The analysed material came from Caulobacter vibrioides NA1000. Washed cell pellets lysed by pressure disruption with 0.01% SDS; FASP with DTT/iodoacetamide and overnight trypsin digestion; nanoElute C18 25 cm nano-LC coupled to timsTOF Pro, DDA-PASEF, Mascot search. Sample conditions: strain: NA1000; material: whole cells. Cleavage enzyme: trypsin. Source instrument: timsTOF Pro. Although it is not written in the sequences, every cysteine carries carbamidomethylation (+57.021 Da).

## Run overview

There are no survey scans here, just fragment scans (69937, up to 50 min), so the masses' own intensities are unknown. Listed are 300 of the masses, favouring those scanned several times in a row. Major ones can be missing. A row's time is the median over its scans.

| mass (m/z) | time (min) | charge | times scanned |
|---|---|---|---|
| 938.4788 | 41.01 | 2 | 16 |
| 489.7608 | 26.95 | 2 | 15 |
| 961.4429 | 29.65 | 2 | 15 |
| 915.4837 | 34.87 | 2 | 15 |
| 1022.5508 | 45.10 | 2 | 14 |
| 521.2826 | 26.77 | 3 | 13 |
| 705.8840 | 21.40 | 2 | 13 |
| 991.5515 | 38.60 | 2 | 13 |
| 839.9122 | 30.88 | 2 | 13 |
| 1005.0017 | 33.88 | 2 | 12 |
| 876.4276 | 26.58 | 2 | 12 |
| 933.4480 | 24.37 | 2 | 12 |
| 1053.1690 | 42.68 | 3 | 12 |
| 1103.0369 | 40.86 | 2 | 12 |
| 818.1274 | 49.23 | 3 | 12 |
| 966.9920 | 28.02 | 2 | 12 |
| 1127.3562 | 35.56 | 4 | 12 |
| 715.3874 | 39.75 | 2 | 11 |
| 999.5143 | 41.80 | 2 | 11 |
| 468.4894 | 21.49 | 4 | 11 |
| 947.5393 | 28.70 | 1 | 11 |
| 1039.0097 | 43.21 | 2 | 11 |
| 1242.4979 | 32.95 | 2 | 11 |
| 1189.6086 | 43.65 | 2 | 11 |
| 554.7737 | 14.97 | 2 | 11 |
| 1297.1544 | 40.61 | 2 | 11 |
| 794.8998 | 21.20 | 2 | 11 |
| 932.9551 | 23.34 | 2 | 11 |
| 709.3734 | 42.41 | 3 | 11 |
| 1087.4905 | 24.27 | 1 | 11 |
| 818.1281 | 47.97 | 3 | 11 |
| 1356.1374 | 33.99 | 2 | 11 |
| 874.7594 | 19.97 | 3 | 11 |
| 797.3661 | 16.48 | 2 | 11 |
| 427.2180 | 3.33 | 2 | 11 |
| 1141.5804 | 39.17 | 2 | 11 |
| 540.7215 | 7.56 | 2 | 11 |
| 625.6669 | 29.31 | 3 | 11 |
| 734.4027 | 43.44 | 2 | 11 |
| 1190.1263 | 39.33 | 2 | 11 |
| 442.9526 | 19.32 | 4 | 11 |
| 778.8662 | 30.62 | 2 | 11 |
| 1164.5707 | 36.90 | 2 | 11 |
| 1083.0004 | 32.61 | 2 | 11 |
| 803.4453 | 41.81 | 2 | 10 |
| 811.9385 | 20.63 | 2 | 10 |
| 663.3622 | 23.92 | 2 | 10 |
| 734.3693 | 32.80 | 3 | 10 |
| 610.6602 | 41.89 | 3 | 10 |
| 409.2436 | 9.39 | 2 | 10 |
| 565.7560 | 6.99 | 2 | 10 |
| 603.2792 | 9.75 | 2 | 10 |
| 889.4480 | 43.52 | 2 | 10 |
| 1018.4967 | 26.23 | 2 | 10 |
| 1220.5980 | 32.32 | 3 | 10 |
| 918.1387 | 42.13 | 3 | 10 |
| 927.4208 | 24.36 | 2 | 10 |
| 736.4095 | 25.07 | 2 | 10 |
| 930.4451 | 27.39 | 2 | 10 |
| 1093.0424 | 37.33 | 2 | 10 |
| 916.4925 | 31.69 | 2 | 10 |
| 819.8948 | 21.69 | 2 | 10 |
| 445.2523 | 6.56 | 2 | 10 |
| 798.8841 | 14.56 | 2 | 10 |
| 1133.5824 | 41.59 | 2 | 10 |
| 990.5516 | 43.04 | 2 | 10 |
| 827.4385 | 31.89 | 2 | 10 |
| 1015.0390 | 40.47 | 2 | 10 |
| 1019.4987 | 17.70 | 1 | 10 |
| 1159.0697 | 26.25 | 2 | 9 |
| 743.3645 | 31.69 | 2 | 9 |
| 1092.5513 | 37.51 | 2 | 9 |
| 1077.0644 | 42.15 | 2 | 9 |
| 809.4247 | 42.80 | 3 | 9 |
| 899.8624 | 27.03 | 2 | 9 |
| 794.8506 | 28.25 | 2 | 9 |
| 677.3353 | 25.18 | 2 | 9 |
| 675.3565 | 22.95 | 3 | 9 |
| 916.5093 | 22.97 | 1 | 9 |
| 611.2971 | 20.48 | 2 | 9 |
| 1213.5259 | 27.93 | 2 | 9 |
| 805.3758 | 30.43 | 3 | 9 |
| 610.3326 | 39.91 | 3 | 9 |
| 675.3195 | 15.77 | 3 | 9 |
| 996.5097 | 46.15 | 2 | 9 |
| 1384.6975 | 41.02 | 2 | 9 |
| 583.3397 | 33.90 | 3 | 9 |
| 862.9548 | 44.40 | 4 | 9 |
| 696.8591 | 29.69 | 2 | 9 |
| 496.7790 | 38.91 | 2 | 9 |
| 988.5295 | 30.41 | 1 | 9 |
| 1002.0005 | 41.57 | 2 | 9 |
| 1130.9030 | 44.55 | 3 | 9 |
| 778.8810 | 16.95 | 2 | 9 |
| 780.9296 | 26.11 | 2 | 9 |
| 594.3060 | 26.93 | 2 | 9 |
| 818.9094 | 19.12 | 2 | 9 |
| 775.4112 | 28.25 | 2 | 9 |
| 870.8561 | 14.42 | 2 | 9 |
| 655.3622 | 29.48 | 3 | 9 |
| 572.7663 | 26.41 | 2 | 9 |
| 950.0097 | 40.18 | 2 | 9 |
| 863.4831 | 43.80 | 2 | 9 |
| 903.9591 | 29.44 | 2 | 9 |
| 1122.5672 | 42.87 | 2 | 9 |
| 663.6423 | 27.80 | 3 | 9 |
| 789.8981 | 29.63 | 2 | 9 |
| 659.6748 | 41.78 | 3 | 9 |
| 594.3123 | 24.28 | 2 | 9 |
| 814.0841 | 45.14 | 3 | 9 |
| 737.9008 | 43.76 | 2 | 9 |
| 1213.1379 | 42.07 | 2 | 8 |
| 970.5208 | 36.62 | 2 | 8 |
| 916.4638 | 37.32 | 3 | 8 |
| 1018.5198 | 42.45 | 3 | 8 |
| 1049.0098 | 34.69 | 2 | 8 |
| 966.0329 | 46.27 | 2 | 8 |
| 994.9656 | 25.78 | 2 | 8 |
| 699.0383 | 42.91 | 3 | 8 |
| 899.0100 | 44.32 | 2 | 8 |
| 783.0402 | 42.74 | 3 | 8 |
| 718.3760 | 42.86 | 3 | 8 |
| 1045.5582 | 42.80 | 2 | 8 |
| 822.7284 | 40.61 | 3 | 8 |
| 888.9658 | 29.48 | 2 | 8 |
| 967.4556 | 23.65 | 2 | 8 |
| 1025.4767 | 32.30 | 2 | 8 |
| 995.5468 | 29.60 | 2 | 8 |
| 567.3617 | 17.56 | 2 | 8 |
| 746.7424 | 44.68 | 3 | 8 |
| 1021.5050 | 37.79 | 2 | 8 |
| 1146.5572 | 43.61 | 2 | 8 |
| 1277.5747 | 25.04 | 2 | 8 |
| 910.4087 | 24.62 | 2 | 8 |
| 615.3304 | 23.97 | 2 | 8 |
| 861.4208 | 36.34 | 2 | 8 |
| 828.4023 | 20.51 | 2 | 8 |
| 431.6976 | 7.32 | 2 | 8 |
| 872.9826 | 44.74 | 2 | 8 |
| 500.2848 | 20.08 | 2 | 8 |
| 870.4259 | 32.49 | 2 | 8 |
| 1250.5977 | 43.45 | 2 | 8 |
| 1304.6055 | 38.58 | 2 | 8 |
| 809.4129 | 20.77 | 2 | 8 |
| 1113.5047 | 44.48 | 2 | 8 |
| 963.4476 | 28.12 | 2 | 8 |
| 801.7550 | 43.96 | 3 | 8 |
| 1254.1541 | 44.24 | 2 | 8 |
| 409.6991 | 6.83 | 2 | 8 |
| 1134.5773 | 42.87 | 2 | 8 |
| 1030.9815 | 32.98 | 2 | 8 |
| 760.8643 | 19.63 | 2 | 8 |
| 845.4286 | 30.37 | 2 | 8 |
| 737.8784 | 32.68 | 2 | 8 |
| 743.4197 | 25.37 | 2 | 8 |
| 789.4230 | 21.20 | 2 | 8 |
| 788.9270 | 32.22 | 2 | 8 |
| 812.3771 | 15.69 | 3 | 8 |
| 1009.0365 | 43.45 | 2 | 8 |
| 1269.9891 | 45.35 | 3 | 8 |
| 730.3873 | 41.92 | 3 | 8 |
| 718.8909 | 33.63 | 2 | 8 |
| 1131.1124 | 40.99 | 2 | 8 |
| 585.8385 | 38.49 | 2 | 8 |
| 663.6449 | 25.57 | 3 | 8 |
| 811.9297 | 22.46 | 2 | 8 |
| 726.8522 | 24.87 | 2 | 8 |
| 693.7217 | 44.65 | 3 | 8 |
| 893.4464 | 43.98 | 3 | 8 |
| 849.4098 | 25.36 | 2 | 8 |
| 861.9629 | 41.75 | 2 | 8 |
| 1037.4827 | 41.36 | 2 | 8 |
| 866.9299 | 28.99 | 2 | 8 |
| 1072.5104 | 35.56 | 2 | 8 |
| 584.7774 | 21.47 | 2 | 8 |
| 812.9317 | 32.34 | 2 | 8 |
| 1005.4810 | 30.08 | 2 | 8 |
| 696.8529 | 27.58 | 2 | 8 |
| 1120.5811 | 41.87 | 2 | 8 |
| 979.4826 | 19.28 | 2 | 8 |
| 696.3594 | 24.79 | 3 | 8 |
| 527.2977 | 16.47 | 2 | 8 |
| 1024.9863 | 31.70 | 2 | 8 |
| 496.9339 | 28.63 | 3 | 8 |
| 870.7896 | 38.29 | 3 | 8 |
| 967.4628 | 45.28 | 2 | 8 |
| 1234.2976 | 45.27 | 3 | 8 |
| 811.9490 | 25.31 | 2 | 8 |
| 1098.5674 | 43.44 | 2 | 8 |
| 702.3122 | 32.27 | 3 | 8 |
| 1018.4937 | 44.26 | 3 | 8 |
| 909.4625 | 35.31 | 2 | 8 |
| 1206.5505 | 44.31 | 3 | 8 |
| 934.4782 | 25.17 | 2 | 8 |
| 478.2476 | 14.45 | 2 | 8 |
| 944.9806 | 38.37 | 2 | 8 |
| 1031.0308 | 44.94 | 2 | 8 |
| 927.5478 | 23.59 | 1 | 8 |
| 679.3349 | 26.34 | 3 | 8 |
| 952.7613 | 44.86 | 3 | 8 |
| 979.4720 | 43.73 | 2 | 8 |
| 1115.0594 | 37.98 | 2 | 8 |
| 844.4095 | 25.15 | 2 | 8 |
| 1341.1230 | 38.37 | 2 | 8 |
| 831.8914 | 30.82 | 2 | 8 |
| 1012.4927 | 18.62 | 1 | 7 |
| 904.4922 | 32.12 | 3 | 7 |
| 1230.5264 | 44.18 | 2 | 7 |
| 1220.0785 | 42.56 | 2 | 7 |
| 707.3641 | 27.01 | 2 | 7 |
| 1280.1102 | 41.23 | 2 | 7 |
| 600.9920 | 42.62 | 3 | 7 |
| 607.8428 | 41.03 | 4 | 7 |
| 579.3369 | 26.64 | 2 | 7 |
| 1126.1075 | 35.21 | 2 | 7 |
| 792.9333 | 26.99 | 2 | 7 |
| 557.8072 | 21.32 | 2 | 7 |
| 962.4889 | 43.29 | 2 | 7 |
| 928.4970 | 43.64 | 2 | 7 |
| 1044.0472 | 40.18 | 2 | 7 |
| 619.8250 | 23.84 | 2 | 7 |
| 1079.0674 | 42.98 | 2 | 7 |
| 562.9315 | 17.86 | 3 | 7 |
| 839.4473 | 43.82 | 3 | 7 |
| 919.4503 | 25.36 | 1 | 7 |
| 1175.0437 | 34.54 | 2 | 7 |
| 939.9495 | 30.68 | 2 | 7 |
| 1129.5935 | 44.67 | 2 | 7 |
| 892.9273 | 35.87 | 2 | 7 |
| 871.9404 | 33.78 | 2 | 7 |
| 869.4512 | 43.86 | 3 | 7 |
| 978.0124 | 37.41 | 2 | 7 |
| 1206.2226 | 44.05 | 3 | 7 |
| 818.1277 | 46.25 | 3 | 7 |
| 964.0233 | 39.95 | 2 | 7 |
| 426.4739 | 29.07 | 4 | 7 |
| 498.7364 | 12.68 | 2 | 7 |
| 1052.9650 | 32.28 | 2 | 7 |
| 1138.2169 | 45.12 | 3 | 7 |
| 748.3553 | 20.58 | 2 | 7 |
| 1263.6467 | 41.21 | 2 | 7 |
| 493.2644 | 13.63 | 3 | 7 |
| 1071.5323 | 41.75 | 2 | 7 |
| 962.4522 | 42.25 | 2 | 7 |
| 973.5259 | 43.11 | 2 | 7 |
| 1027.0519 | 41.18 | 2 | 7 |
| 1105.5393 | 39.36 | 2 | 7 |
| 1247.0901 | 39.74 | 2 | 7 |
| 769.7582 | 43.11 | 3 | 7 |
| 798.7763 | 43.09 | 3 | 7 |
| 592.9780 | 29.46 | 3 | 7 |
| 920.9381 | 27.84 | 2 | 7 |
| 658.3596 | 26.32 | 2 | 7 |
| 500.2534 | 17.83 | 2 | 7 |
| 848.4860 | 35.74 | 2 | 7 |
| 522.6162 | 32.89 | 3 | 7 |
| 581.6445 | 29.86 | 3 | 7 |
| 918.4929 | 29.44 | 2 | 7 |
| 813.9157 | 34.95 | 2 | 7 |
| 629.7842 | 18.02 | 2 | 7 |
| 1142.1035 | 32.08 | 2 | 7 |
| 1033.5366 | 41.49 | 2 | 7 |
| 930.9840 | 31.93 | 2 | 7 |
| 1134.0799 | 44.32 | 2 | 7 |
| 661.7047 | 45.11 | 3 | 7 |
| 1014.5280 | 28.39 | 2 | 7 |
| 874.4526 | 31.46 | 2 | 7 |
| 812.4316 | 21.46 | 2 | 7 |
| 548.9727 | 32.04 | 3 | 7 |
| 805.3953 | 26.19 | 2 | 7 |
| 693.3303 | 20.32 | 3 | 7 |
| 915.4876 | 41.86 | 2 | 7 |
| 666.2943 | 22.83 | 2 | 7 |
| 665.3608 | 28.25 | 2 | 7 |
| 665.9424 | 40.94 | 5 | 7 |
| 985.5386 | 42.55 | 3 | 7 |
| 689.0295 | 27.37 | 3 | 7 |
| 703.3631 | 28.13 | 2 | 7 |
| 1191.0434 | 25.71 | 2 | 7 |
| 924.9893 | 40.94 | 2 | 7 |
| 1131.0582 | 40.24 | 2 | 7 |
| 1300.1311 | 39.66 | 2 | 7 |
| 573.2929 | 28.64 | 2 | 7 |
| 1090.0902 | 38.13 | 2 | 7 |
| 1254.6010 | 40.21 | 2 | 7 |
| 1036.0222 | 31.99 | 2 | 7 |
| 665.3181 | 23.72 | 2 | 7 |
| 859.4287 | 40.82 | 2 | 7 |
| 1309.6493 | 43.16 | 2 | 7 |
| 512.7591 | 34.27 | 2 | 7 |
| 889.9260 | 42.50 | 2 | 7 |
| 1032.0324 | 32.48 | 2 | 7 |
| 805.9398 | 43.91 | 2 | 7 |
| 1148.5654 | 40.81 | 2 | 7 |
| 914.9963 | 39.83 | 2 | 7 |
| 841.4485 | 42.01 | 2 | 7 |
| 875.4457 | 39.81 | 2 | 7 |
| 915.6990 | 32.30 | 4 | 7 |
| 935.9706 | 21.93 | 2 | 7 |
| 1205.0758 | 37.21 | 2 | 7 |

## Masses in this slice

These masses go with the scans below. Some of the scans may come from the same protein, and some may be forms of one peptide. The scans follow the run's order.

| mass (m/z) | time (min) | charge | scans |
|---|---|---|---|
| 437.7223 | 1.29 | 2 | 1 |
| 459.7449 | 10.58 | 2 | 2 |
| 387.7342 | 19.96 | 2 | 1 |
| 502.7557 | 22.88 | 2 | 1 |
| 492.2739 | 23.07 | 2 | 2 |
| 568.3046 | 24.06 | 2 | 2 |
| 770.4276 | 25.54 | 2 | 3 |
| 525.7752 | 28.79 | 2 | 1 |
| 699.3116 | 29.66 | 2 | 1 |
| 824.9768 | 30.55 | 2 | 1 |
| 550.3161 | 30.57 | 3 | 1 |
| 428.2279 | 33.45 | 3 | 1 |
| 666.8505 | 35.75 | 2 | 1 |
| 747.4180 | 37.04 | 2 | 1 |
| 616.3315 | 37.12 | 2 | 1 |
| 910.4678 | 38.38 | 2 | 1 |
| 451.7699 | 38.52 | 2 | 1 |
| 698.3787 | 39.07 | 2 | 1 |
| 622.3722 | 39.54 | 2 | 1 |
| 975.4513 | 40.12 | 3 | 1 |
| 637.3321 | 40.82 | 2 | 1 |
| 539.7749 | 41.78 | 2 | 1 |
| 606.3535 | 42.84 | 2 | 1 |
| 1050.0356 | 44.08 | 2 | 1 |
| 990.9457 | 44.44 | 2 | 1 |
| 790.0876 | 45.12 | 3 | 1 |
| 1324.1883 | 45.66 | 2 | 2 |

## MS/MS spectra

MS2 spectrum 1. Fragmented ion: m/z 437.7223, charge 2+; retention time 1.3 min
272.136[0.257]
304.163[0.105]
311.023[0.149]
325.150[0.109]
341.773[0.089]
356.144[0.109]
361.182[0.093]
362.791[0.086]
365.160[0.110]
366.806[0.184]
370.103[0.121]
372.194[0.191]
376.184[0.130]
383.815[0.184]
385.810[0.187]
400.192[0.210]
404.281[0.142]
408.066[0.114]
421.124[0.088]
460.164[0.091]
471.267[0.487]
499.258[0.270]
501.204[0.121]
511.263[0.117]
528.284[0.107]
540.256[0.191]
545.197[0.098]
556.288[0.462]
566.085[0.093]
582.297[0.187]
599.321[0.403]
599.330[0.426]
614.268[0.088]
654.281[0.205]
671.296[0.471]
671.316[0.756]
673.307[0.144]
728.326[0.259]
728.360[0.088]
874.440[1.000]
Ions assigned: b2 = 272.136; a3 = 372.194; y4 = 376.184; b3 = 400.192; a4 = 471.267; b4 = 499.258; b5 = 556.288; b6-NH3 = 654.281; b6 = 671.316; b7 = 728.326; precursor = 874.440
Likeliest peptide: RDQVGDGK
Confidence: 98%

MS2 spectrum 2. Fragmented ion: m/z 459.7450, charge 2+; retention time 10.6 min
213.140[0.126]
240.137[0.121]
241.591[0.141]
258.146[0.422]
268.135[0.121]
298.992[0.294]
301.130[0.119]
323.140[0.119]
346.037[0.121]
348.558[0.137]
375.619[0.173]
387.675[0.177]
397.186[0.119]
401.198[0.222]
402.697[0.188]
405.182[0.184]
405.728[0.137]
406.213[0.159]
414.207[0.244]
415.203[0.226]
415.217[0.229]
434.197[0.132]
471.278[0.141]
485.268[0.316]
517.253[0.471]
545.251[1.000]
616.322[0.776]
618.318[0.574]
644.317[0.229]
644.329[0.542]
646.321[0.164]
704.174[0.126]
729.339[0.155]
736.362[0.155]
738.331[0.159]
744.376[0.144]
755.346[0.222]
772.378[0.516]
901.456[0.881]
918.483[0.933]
Ions assigned: y2-NH3 = 258.146; b2-NH3 = 268.135; b3-NH3 = 397.186; b3 = 414.207; a4 = 517.253; b4 = 545.251; y5-H2O = 616.322; b5 = 644.317; y6-H2O = 744.376; b6-NH3 = 755.346; b6 = 772.378; precursor = 918.483
Likeliest peptide: RQEMVQK
Confidence: 90%

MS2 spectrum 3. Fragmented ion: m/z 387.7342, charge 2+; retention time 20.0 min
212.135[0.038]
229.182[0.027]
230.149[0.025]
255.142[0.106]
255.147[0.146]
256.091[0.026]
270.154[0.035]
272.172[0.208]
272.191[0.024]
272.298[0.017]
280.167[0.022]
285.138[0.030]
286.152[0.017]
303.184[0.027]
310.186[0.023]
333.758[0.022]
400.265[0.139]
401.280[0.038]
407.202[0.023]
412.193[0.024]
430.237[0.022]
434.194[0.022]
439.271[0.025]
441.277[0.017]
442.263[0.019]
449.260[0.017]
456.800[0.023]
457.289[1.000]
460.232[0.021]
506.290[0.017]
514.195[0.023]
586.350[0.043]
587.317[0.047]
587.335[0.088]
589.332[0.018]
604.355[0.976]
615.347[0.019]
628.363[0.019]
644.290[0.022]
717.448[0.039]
Ions assigned: y2-NH3 = 255.147; y2 = 272.172; y3 = 400.265; y4 = 457.289; y5-NH3 = 587.335; y5 = 604.355; y6 = 717.448
Likeliest peptide: GLFGKPR
Confidence: 99%

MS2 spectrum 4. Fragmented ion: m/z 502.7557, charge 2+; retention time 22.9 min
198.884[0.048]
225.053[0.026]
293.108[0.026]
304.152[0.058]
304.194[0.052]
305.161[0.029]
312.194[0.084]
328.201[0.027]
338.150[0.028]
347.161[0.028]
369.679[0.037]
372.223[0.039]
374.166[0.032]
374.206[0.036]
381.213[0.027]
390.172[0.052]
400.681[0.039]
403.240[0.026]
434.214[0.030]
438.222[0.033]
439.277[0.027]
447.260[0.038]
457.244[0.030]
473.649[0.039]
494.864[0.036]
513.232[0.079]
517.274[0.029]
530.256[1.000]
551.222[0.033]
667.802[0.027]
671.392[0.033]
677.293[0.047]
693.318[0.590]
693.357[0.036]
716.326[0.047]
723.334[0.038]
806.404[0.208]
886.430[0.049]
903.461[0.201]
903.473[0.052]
Ions assigned: b3 = 312.194; y5²⁺ = 347.161; PLY internal = 374.206; b4-H2O = 457.244; y4-NH3 = 513.232; y4 = 530.256; y5 = 693.318; y6 = 806.404; y7-NH3 = 886.430; y7 = 903.461
Likeliest peptide: TPLYPEER
Confidence: 99%

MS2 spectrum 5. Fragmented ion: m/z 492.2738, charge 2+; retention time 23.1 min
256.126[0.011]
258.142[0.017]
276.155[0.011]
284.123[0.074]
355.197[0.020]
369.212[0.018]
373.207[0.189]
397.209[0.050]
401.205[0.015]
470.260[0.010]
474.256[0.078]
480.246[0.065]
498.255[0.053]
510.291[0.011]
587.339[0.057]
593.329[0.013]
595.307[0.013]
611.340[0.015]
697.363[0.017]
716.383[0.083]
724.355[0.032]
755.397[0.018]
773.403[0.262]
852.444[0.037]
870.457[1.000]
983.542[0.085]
Ions assigned: y2-H2O = 258.142; y2 = 276.155; PGE internal = 284.123; y3-H2O = 355.197; a4 = 369.212; y3 = 373.207; b4 = 397.209; GEIT internal = 401.205; y4 = 474.256; PGEIT internal = 498.255; b5 = 510.291; y5 = 587.339; b6-H2O = 593.329; PGEITP internal = 595.307; b6 = 611.340; y6 = 716.383; y7-H2O = 755.397; y7 = 773.403; y8-H2O = 852.444; y8 = 870.457; precursor = 983.542
Likeliest peptide: IPGEITPEK
Confidence: 99%

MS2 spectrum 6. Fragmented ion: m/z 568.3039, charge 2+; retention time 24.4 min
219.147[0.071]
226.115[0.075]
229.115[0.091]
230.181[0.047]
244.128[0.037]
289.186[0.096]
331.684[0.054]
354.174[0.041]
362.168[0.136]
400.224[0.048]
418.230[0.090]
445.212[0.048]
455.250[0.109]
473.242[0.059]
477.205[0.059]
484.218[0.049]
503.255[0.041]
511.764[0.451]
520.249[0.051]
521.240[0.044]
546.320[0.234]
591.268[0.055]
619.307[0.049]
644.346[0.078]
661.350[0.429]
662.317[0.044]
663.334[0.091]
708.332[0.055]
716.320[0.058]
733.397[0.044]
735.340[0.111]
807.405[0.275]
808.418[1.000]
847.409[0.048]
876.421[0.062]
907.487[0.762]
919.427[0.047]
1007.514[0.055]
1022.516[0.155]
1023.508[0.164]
Ions assigned: b2 = 229.115; DK internal = 244.128; y3 = 289.186; DVF internal = 362.168; y4-H2O = 400.224; y4 = 418.230; y9-NH3²⁺ = 503.255; y9²⁺ = 511.764; y5 = 546.320; y6 = 661.350; y7 = 808.418; b7 = 847.409; y8 = 907.487; y9 = 1022.516
Likeliest peptide: IDVFDKEAAK
Confidence: 99%

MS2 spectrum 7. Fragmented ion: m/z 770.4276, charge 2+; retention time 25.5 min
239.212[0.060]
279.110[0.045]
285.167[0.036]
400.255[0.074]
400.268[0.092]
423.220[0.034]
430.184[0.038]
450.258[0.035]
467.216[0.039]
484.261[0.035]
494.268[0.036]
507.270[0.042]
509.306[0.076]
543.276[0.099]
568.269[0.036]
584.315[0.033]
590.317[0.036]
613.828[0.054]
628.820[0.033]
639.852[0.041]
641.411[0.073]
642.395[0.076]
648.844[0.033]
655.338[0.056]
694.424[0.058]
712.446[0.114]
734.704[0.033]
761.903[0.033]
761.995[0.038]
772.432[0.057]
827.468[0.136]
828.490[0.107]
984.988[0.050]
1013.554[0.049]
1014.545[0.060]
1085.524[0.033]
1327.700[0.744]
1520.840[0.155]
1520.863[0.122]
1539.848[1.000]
Ions assigned: y3 = 400.268; y9²⁺ = 507.270; b6-H2O = 509.306; y12²⁺ = 613.828; b13-H2O²⁺ = 639.852; y5 = 641.411; b13²⁺ = 648.844; y13-H2O²⁺ = 655.338; y6 = 712.446; precursor-NH3²⁺ = 761.903; y7 = 827.468; y9 = 1013.554; y13 = 1327.700; precursor = 1539.848
Likeliest peptide: VLTGGVDAN(deam)ALQRPK
Confidence: 95%

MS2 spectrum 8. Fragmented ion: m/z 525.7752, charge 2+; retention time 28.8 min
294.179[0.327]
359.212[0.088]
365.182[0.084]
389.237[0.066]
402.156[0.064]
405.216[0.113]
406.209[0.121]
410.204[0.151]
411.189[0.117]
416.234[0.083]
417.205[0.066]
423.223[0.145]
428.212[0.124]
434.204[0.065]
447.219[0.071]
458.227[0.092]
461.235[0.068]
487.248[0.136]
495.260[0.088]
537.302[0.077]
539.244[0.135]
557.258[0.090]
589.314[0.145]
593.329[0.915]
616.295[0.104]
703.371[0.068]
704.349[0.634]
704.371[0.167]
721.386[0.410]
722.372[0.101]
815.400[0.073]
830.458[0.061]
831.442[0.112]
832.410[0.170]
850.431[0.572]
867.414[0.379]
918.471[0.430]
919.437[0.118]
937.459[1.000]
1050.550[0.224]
Ions assigned: y2 = 294.179; y3-H2O = 405.216; y7-NH3²⁺ = 417.205; y3 = 423.223; EQGI internal = 428.212; b4 = 458.227; y5 = 593.329; y6-H2O = 703.371; y6 = 721.386; y7-H2O = 832.410; y7 = 850.431; y8 = 937.459; precursor = 1050.550
Likeliest peptide: LSEQGIEFK
Confidence: 99%

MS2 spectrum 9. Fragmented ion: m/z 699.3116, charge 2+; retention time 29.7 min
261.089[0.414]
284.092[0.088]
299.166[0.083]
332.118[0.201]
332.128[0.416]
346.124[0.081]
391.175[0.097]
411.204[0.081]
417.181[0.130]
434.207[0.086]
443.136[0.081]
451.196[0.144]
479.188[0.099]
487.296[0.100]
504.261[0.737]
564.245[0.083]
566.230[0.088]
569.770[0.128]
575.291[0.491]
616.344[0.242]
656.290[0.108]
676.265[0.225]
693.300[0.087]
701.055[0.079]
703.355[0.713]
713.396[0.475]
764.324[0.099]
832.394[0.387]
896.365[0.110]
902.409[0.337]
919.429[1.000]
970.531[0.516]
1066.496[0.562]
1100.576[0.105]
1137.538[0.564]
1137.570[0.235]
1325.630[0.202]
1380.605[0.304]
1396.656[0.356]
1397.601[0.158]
Ions assigned: b2 = 261.089; b3 = 332.128; b4 = 479.188; y4 = 504.261; b5 = 566.230; y5 = 575.291; y6 = 703.355; y7 = 832.394; y8-NH3 = 902.409; y8 = 919.429; y9 = 1066.496; y10 = 1137.538
Likeliest peptide: MEAFSEQAPTMR
Confidence: 99%

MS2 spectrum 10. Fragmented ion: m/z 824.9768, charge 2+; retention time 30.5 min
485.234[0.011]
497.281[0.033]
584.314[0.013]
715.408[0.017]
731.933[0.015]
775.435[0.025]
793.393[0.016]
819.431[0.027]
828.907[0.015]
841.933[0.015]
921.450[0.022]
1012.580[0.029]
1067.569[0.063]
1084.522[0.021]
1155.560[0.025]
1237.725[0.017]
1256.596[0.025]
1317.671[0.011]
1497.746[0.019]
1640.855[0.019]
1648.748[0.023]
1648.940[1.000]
Ions assigned: y6 = 715.408; y14²⁺ = 731.933; y15²⁺ = 775.435; y9 = 1012.580; y11 = 1237.725; precursor = 1648.940
Likeliest peptide: VSGPAPKPTVGLEQLR
Confidence: 90%

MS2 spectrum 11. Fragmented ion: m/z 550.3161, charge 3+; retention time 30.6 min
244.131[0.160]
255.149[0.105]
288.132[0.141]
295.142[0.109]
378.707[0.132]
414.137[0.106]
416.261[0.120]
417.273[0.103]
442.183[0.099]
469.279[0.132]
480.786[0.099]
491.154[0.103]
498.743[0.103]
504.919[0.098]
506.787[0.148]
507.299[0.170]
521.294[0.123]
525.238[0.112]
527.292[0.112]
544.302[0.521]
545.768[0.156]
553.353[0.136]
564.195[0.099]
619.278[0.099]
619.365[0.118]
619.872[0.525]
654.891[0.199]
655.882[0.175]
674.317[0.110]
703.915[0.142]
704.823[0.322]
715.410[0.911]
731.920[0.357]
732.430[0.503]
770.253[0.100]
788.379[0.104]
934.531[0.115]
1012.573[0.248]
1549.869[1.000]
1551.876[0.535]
Same neutral mass as scan 10, in a different charge state and at about the same time. Recurring here: that scan's y6, y9 and y14²⁺.
Ions assigned: b3 = 244.131; y3 = 416.261; y13³⁺ = 469.279; y9²⁺ = 506.787; y4-H2O = 527.292; b12-NH3²⁺ = 544.302; y11²⁺ = 619.365; y12²⁺ = 654.891; y6 = 715.410; y14²⁺ = 731.920; b10 = 934.531; y9 = 1012.573; y15 = 1549.869
Likeliest peptide: VSGPAPKPTVGLEQLR
Confidence: 99%

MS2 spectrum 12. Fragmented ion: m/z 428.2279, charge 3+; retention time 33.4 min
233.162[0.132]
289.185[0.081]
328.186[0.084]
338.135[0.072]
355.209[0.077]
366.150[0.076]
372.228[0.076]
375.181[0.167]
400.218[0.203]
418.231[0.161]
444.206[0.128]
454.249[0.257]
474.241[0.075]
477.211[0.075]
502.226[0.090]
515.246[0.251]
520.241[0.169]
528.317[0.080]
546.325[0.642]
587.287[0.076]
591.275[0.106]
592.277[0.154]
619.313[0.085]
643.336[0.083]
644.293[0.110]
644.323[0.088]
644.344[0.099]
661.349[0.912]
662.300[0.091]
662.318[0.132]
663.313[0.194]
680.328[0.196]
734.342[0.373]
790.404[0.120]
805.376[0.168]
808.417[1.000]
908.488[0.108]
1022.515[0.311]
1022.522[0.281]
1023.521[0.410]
Relative to scan 6, the neutral mass is about 147.07 Da heavier. Shared peaks include scan 6's y3, y4, y5, y6, y7 and y9.
Ions assigned: a2 = 233.162; y3 = 289.185; IDV internal = 328.186; y4-H2O = 400.218; y4 = 418.231; DKEA internal = 444.206; y8²⁺ = 454.249; FDKE internal = 520.241; y5-H2O = 528.317; y5 = 546.325; y6-H2O = 643.336; y6-NH3 = 644.323; y6 = 661.349; y7-H2O = 790.404; y7 = 808.417; y9 = 1022.515
Likeliest peptide: FIDVFDKEAAK
Confidence: 99%

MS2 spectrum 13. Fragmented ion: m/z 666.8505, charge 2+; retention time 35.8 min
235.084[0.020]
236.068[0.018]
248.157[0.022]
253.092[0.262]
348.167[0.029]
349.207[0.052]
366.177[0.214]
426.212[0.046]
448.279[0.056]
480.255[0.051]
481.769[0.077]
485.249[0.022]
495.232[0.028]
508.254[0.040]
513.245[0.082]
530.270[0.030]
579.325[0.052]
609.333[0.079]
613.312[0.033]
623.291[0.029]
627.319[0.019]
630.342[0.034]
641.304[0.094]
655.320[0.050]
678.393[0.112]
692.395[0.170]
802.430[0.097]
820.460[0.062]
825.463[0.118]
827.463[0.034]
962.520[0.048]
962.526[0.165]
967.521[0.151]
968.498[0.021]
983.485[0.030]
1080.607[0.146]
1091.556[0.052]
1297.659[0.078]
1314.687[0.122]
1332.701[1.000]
Ions assigned: b2-H2O = 235.084; y2 = 248.157; b2 = 253.092; b3-H2O = 348.167; y3 = 349.207; b3 = 366.177; y4 = 448.279; a4 = 485.249; b4-H2O = 495.232; b4 = 513.245; y10²⁺ = 609.333; a5 = 613.312; b5-H2O = 623.291; b5 = 641.304; y6 = 692.395; y7 = 820.460; y8 = 967.521; y9 = 1080.607
Likeliest peptide: DHLFQPFVTTK
Confidence: 99%
Apparently also in the isolation window: AGIEHFVFVTGR, 2+, precursor 666.86. Ions: y5 = 579.325; b6 = 655.320; y6 = 678.393; y7 = 825.463; y8 = 962.520; y9 = 1091.556

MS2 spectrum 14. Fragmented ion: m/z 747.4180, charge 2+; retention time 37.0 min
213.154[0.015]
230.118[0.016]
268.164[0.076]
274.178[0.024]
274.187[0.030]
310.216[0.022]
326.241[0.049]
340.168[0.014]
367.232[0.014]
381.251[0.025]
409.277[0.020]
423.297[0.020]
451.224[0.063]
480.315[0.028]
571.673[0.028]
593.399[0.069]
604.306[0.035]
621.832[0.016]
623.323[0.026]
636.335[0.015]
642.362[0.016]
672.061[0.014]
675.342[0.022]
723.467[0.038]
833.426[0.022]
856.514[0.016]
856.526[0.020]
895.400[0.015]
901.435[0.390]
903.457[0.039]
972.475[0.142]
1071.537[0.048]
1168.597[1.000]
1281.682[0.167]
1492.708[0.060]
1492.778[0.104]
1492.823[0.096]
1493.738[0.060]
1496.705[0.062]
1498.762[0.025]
Ions assigned: PVA internal = 268.164; y2 = 274.187; b3 = 326.241; LPVA internal = 381.251; b4 = 423.297; y9²⁺ = 451.224; b6 = 593.399; y6 = 604.306; y7 = 675.342; y9 = 901.435; y10 = 972.475; y11 = 1071.537; y12 = 1168.597; y13 = 1281.682
Likeliest peptide: VLLPVAPEAASGDVR
Confidence: 99%

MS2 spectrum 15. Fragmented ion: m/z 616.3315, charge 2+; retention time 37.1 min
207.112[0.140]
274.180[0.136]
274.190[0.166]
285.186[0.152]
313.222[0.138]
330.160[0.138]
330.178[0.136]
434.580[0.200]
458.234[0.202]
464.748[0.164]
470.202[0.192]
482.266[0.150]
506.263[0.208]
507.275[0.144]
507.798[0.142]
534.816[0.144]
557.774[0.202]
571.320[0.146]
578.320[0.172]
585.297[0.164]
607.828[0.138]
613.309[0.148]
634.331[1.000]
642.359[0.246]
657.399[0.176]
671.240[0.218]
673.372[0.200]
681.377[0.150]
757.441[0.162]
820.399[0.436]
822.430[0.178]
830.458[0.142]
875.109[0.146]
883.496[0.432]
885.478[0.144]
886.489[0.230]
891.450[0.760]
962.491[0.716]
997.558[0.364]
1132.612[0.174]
Ions assigned: y4 = 506.263; precursor-NH3²⁺ = 607.828; y6 = 634.331; y7 = 820.399; y8 = 891.450; y9 = 962.491; y11 = 1132.612
Likeliest peptide: VGIAAWGAYAPR
Confidence: 99%

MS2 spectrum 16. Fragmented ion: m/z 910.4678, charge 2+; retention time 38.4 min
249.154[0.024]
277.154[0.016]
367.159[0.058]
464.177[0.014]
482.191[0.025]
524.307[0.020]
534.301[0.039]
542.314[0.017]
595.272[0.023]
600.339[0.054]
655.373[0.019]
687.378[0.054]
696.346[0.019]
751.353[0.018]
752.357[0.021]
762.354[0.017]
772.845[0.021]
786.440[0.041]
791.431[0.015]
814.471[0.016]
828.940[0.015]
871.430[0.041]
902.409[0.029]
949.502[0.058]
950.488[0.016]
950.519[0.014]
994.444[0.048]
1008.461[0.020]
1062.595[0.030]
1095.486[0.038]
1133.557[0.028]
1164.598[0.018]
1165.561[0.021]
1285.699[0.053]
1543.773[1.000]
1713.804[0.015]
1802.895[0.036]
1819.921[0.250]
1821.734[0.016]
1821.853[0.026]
Ions assigned: b2 = 277.154; PGPD internal = 367.159; PGPDD internal = 482.191; PGPDDI internal = 595.272; y5 = 600.339; y6 = 687.378; y7 = 786.440; y15²⁺ = 828.940; b8 = 871.430; y8 = 949.502; y9 = 1062.595; b10 = 1133.557; y14 = 1543.773; precursor = 1819.921
Likeliest peptide: YLPGPDDIYVSPSQIR
Confidence: 90%

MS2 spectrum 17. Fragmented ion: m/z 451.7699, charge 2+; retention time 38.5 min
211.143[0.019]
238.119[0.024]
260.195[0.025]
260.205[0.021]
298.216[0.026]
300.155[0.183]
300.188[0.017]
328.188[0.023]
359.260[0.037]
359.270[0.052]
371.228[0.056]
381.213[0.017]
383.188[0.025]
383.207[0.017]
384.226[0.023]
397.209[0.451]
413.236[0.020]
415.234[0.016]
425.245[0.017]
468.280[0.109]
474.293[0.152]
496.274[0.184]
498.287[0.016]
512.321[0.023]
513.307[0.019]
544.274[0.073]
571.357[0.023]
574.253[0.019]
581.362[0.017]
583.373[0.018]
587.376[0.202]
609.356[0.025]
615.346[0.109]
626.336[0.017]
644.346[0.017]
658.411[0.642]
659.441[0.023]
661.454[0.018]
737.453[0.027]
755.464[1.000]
Ions assigned: y2 = 260.195; AID internal = 300.155; IDV internal = 328.188; y3 = 359.270; PAID internal = 397.209; y4 = 474.293; PAIDV internal = 496.274; b5 = 544.274; y5 = 587.376; PAIDVL internal = 609.356; y6 = 658.411; y7-H2O = 737.453; y7 = 755.464
Likeliest peptide: FPAIDVLK
Confidence: 99%

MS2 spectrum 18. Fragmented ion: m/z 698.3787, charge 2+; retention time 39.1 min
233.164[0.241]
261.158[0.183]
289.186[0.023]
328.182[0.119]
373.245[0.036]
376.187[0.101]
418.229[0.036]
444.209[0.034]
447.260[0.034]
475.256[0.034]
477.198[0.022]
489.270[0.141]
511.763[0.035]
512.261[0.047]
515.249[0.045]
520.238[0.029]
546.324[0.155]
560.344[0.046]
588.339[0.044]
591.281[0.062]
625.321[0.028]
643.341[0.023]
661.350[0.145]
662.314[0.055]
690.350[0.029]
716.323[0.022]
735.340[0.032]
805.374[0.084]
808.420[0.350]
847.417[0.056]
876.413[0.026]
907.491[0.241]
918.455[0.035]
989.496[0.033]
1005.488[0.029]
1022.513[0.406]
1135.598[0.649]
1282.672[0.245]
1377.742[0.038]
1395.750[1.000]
Compared with scan 12, the neutral mass is about 113.08 Da heavier. The peaks in common include that scan's y3, y4, y5, y6, y7 and y9.
Ions assigned: a2 = 233.164; b2 = 261.158; y3 = 289.186; FID internal = 376.187; y4 = 418.229; DKEA internal = 444.209; FIDV internal = 475.256; DVFD internal = 477.198; b4 = 489.270; y9²⁺ = 511.763; FDKE internal = 520.238; y5 = 546.324; a5 = 560.344; b5 = 588.339; b11²⁺ = 625.321; y6-H2O = 643.341; y6 = 661.350; y7 = 808.420; y8 = 907.491; y9-NH3 = 1005.488; y9 = 1022.513; y10 = 1135.598; y11 = 1282.672; precursor = 1395.750
Likeliest peptide: LFIDVFDKEAAK
Confidence: 99%

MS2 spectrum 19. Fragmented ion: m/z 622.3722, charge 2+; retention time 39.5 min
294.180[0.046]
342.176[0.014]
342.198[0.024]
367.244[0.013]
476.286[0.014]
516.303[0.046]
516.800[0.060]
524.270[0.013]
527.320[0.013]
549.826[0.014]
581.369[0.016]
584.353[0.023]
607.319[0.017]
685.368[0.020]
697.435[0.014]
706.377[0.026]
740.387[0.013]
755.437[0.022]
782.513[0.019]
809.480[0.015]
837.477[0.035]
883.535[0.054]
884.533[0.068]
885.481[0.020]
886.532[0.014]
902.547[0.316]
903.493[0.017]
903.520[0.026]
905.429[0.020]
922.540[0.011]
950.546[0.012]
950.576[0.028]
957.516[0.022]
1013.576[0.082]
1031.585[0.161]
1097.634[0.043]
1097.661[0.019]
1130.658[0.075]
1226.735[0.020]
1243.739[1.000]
Ions assigned: y2 = 294.180; b3 = 342.198; PLR internal = 367.244; y8²⁺ = 516.303; b7 = 837.477; y7-H2O = 884.533; y7 = 902.547; b8 = 950.576; y8-H2O = 1013.576; y8 = 1031.585; b9 = 1097.634; y9 = 1130.658; precursor = 1243.739
Likeliest peptide: LVEPLRELFK
Confidence: 99%

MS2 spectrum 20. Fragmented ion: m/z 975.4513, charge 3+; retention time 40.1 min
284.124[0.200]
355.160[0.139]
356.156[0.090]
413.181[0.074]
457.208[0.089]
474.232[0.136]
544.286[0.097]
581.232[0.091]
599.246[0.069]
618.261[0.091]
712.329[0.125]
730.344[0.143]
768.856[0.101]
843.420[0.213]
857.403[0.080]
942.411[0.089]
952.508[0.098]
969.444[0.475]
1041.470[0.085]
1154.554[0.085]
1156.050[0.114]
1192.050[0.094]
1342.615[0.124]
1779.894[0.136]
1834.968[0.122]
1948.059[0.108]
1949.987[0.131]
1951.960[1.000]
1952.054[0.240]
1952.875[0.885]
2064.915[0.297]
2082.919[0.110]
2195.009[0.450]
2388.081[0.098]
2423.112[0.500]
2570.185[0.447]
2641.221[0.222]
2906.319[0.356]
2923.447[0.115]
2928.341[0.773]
Ions assigned: b3 = 284.124; b4 = 355.160; y5 = 544.286; b6-H2O = 599.246; b7-H2O = 712.329; b7 = 730.344; y15²⁺ = 768.856; b8 = 843.420; y9 = 952.508; precursor-H2O³⁺ = 969.444; y20²⁺ = 1041.470; y22²⁺ = 1154.554; y13 = 1342.615; y20-NH3 = 2064.915; y21 = 2195.009; y23 = 2423.112; y24 = 2570.185; y25 = 2641.221
Likeliest peptide: GPEAFDLLQAMNTGHDGSMGTLHANSPR
Confidence: 90%

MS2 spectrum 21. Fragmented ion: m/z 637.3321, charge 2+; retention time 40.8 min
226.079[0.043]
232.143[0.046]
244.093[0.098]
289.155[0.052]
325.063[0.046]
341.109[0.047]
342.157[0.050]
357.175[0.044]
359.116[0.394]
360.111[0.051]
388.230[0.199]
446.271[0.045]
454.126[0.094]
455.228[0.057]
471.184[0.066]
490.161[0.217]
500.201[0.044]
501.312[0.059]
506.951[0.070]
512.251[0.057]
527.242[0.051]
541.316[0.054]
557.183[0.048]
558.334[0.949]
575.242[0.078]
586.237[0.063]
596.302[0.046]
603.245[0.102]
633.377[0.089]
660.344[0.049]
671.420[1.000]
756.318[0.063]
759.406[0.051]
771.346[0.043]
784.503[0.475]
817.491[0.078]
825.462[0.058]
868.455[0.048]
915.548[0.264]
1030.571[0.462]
Ions assigned: b2-H2O = 226.079; y2 = 232.143; b2 = 244.093; b3-H2O = 341.109; b3 = 359.116; y4 = 388.230; b4 = 490.161; y5 = 501.312; y6-NH3 = 541.316; y6 = 558.334; b5 = 603.245; y7 = 671.420; b7-NH3 = 756.318; y8 = 784.503; y9 = 915.548; y10 = 1030.571
Likeliest peptide: NEDMILGLVGGR
Confidence: 99%

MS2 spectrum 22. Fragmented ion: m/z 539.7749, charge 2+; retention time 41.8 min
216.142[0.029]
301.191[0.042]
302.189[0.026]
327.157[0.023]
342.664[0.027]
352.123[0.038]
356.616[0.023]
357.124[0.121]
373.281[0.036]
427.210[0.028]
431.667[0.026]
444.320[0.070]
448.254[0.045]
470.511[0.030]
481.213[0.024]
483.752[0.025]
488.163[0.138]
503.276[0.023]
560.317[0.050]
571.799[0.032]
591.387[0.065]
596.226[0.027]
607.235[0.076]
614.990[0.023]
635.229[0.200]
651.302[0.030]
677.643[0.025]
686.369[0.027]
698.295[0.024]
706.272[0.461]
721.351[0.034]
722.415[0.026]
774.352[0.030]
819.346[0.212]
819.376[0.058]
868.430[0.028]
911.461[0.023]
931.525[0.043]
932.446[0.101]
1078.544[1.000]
Ions assigned: b3 = 357.124; y3 = 373.281; y4 = 444.320; b4 = 488.163; y5 = 591.387; a5 = 607.235; b5 = 635.229; b6 = 706.272; y6 = 722.415; b7 = 819.346; b8 = 932.446; precursor = 1078.544
Likeliest peptide: QD(-h2o)MMFAILK
Confidence: 80%

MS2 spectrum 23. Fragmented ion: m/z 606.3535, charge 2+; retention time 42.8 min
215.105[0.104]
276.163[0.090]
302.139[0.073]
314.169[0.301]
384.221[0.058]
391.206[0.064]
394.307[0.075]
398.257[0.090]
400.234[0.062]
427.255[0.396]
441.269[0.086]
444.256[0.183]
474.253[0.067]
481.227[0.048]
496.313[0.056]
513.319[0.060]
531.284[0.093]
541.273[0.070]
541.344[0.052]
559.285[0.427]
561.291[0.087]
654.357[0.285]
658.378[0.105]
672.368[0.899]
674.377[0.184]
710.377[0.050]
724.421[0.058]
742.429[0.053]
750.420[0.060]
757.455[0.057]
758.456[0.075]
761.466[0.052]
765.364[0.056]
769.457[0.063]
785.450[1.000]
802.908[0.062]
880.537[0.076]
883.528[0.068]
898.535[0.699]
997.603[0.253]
Ions assigned: b2 = 215.105; y2 = 276.163; b3 = 314.169; y7-H2O²⁺ = 384.221; b4 = 427.255; y4 = 444.256; y5-H2O = 541.273; y5 = 559.285; y6-H2O = 654.357; y6 = 672.368; y7 = 785.450; y8 = 898.535; y9 = 997.603
Likeliest peptide: DVVILLDS(-h2o)VTR
Confidence: 60%
Lower-ranked matches: DVVILLDSVT(-h2o)R, probability 25%
Positional isomers that this scan does not fully resolve.

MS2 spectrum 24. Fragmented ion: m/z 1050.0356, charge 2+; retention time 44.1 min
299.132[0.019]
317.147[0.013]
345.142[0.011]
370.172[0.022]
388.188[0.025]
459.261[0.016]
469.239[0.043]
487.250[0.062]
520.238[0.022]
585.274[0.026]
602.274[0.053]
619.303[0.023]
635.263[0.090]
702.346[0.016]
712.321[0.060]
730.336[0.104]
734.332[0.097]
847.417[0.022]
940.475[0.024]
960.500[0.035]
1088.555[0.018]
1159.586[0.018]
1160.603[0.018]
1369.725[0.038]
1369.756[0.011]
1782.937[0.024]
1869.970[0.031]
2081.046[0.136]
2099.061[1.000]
Ions assigned: b4-H2O = 299.132; b4 = 317.147; b5-H2O = 370.172; b5 = 388.188; b6-H2O = 469.239; b6 = 487.250; y4 = 520.238; b7 = 602.274; y5 = 635.263; a8 = 702.346; b8-H2O = 712.321; b8 = 730.336; y6 = 734.332; y7 = 847.417; b10 = 940.475; y8 = 960.500; y9 = 1088.555; y10 = 1159.586; y12 = 1369.725; y16 = 1782.937; y17 = 1869.970; precursor = 2099.061
Likeliest peptide: TGASAVDQPLAQLIVDETDR
Confidence: 99%

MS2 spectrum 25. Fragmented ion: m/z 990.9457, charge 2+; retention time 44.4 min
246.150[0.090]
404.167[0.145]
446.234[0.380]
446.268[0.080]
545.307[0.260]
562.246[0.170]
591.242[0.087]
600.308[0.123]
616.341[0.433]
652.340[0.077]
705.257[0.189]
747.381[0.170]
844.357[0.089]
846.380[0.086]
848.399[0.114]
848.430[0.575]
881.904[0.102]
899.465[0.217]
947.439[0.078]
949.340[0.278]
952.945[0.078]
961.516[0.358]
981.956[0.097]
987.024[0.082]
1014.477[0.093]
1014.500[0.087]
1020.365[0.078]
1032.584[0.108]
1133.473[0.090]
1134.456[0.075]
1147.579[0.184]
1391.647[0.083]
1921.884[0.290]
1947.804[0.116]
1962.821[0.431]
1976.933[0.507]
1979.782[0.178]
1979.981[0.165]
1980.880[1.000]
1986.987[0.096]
Ions assigned: b4 = 404.167; y4 = 446.234; y5 = 545.307; y6 = 616.341; b6 = 705.257; y7 = 747.381; y15²⁺ = 846.380; y8 = 848.430; y16²⁺ = 881.904; y17²⁺ = 947.439; b8 = 949.340; y9 = 961.516; precursor-H2O²⁺ = 981.956; b9 = 1020.365; b10 = 1133.473; y11 = 1147.579; y13 = 1391.647; precursor = 1980.880
Likeliest peptide: SMANWDEDALTMAVEAAR
Confidence: 99%

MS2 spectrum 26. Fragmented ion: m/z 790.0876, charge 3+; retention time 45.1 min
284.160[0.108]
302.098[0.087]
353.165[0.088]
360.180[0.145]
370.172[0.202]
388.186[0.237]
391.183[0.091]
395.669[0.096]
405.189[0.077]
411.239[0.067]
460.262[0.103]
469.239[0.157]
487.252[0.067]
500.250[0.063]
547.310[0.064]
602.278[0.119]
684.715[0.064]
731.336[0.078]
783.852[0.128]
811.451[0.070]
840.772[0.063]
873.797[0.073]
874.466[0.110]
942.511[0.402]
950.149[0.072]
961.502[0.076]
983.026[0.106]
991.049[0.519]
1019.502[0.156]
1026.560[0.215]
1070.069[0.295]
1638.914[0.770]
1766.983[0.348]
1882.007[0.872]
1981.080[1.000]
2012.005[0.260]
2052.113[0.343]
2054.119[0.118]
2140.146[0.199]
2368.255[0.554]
Against scan 24, the neutral mass is about 269.18 Da heavier. Shared peaks include that scan's b5, b6 and b7. Moved by the same mass: scan 24's y12 to 1638.914 (y14 here), y16 to 2052.113 (y18 here).
Ions assigned: b5-H2O = 370.172; b5 = 388.186; b6-H2O = 469.239; b6 = 487.252; b7 = 602.278; y14-NH3²⁺ = 811.451; y17²⁺ = 991.049; y18²⁺ = 1026.560; y19²⁺ = 1070.069; y14 = 1638.914; y15 = 1766.983; y16 = 1882.007; y17 = 1981.080; y18 = 2052.113; precursor = 2368.255
Likeliest peptide: TGASAVDQPLAQLIVDETDRIR
Confidence: 90%

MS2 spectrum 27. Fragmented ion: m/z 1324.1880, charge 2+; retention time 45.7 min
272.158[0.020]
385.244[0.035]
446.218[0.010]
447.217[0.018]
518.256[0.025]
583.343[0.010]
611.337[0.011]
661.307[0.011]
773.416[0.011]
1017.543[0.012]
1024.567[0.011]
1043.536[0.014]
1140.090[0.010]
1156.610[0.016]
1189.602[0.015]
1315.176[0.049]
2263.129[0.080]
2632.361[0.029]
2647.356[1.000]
Ions assigned: b3 = 272.158; b4 = 385.244; y4 = 447.217; y5 = 518.256; a6 = 583.343; b6 = 611.337; y8 = 773.416; y10 = 1017.543; b10 = 1043.536; b11 = 1156.610; precursor-H2O²⁺ = 1315.176; y23 = 2263.129; precursor = 2647.356
Likeliest peptide: VTAIPEGFEVIGTSTGAPFAAIANDAK
Confidence: 90%

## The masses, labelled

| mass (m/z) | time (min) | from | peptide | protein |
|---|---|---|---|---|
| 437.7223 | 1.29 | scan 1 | RDQVGDGK | guaA |
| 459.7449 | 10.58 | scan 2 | RQEMVQK | guaA |
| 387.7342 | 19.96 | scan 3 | GLFGKPR | ABC transporter ATP-binding protein (A0A0H3CCD9) |
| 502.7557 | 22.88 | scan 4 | TPLYPEER | rho |
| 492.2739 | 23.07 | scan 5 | IPGEITPEK | guaA |
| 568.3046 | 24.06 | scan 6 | IDVFDKEAAK | guaA |
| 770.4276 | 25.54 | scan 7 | VLTGGVDAN(deam)ALQRPK | rho |
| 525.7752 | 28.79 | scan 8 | LSEQGIEFK | ABC transporter ATP-binding protein (A0A0H3CCD9) |
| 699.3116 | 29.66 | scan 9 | MEAFSEQAPTMR | histidine kinase (A0A0H3C7H1) |
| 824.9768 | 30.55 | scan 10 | VSGPAPKPTVGLEQLR | cpaF |
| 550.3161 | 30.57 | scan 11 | VSGPAPKPTVGLEQLR | cpaF |
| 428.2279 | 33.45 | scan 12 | FIDVFDKEAAK | guaA |
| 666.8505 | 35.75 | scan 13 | DHLFQPFVTTK | histidine kinase (A0A0H3C7H1) |
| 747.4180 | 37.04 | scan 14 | VLLPVAPEAASGDVR | histidine kinase (A0A0H3C7H1) |
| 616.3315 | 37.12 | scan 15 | VGIAAWGAYAPR | 3-hydroxy-3-methylglutaryl CoA synthase (A0A0H3C882) |
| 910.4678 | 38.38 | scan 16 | YLPGPDDIYVSPSQIR | rho |
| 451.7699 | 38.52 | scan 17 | FPAIDVLK | rho |
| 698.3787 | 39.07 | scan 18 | LFIDVFDKEAAK | guaA |
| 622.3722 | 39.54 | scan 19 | LVEPLRELFK | guaA |
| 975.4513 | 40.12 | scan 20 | GPEAFDLLQAMNTGHDGSMGTLHANSPR | cpaF |
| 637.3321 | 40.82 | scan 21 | NEDMILGLVGGR | 3-hydroxy-3-methylglutaryl CoA synthase (A0A0H3C882) |
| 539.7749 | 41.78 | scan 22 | QD(-h2o)MMFAILK (uncertain) | rho, if the peptide is right |
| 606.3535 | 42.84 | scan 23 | DVVILLDS(-h2o)VTR (site uncertain) | rho |
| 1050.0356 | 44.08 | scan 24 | TGASAVDQPLAQLIVDETDR | histidine kinase (A0A0H3C7H1) |
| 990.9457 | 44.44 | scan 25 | SMANWDEDALTMAVEAAR | 3-hydroxy-3-methylglutaryl CoA synthase (A0A0H3C882) |
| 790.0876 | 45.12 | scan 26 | TGASAVDQPLAQLIVDETDRIR | histidine kinase (A0A0H3C7H1) |
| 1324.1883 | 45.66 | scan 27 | VTAIPEGFEVIGTSTGAPFAAIANDAK | guaA |

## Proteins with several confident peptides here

- Scans 1, 2, 5, 6, 12, 18, 19 and 27: 8 peptides of GMP synthase [glutamine-hydrolyzing] (guaA, B8GVI7). These scans cover residues 142-168, 209-215, 217-224, 309-320, 367-376 and 407-415 of its 520 residues.
- Scans 3 and 8: 2 peptides of ABC transporter ATP-binding protein (CCNA_03483, A0A0H3CCD9). These scans cover residues 110-116 and 285-293 of its 314 residues.
- Scans 4, 7, 16, 17 and 23: 5 peptides of Transcription termination factor Rho (rho, A0A0H3CG88). These scans cover residues 131-146, 196-203, 318-328, 343-357 and 414-421 of its 477 residues. Scan 22 may belong here too.
- Scans 9, 13, 14, 24 and 26: 5 peptides of histidine kinase (CCNA_01814, A0A0H3C7H1). These scans cover residues 164-185, 191-202, 313-323 and 358-372 of its 373 residues.
- Scans 10, 11 and 20: 2 peptides of Pilus assembly ATPase CpaF (cpaF, A0A0H3CDS2). These scans cover residues 48-63 and 360-387 of its 501 residues.
- Scans 15, 21 and 25: 3 peptides of 3-hydroxy-3-methylglutaryl CoA synthase (CCNA_01498, A0A0H3C882). These scans cover residues 2-13, 41-58 and 354-365 of its 488 residues.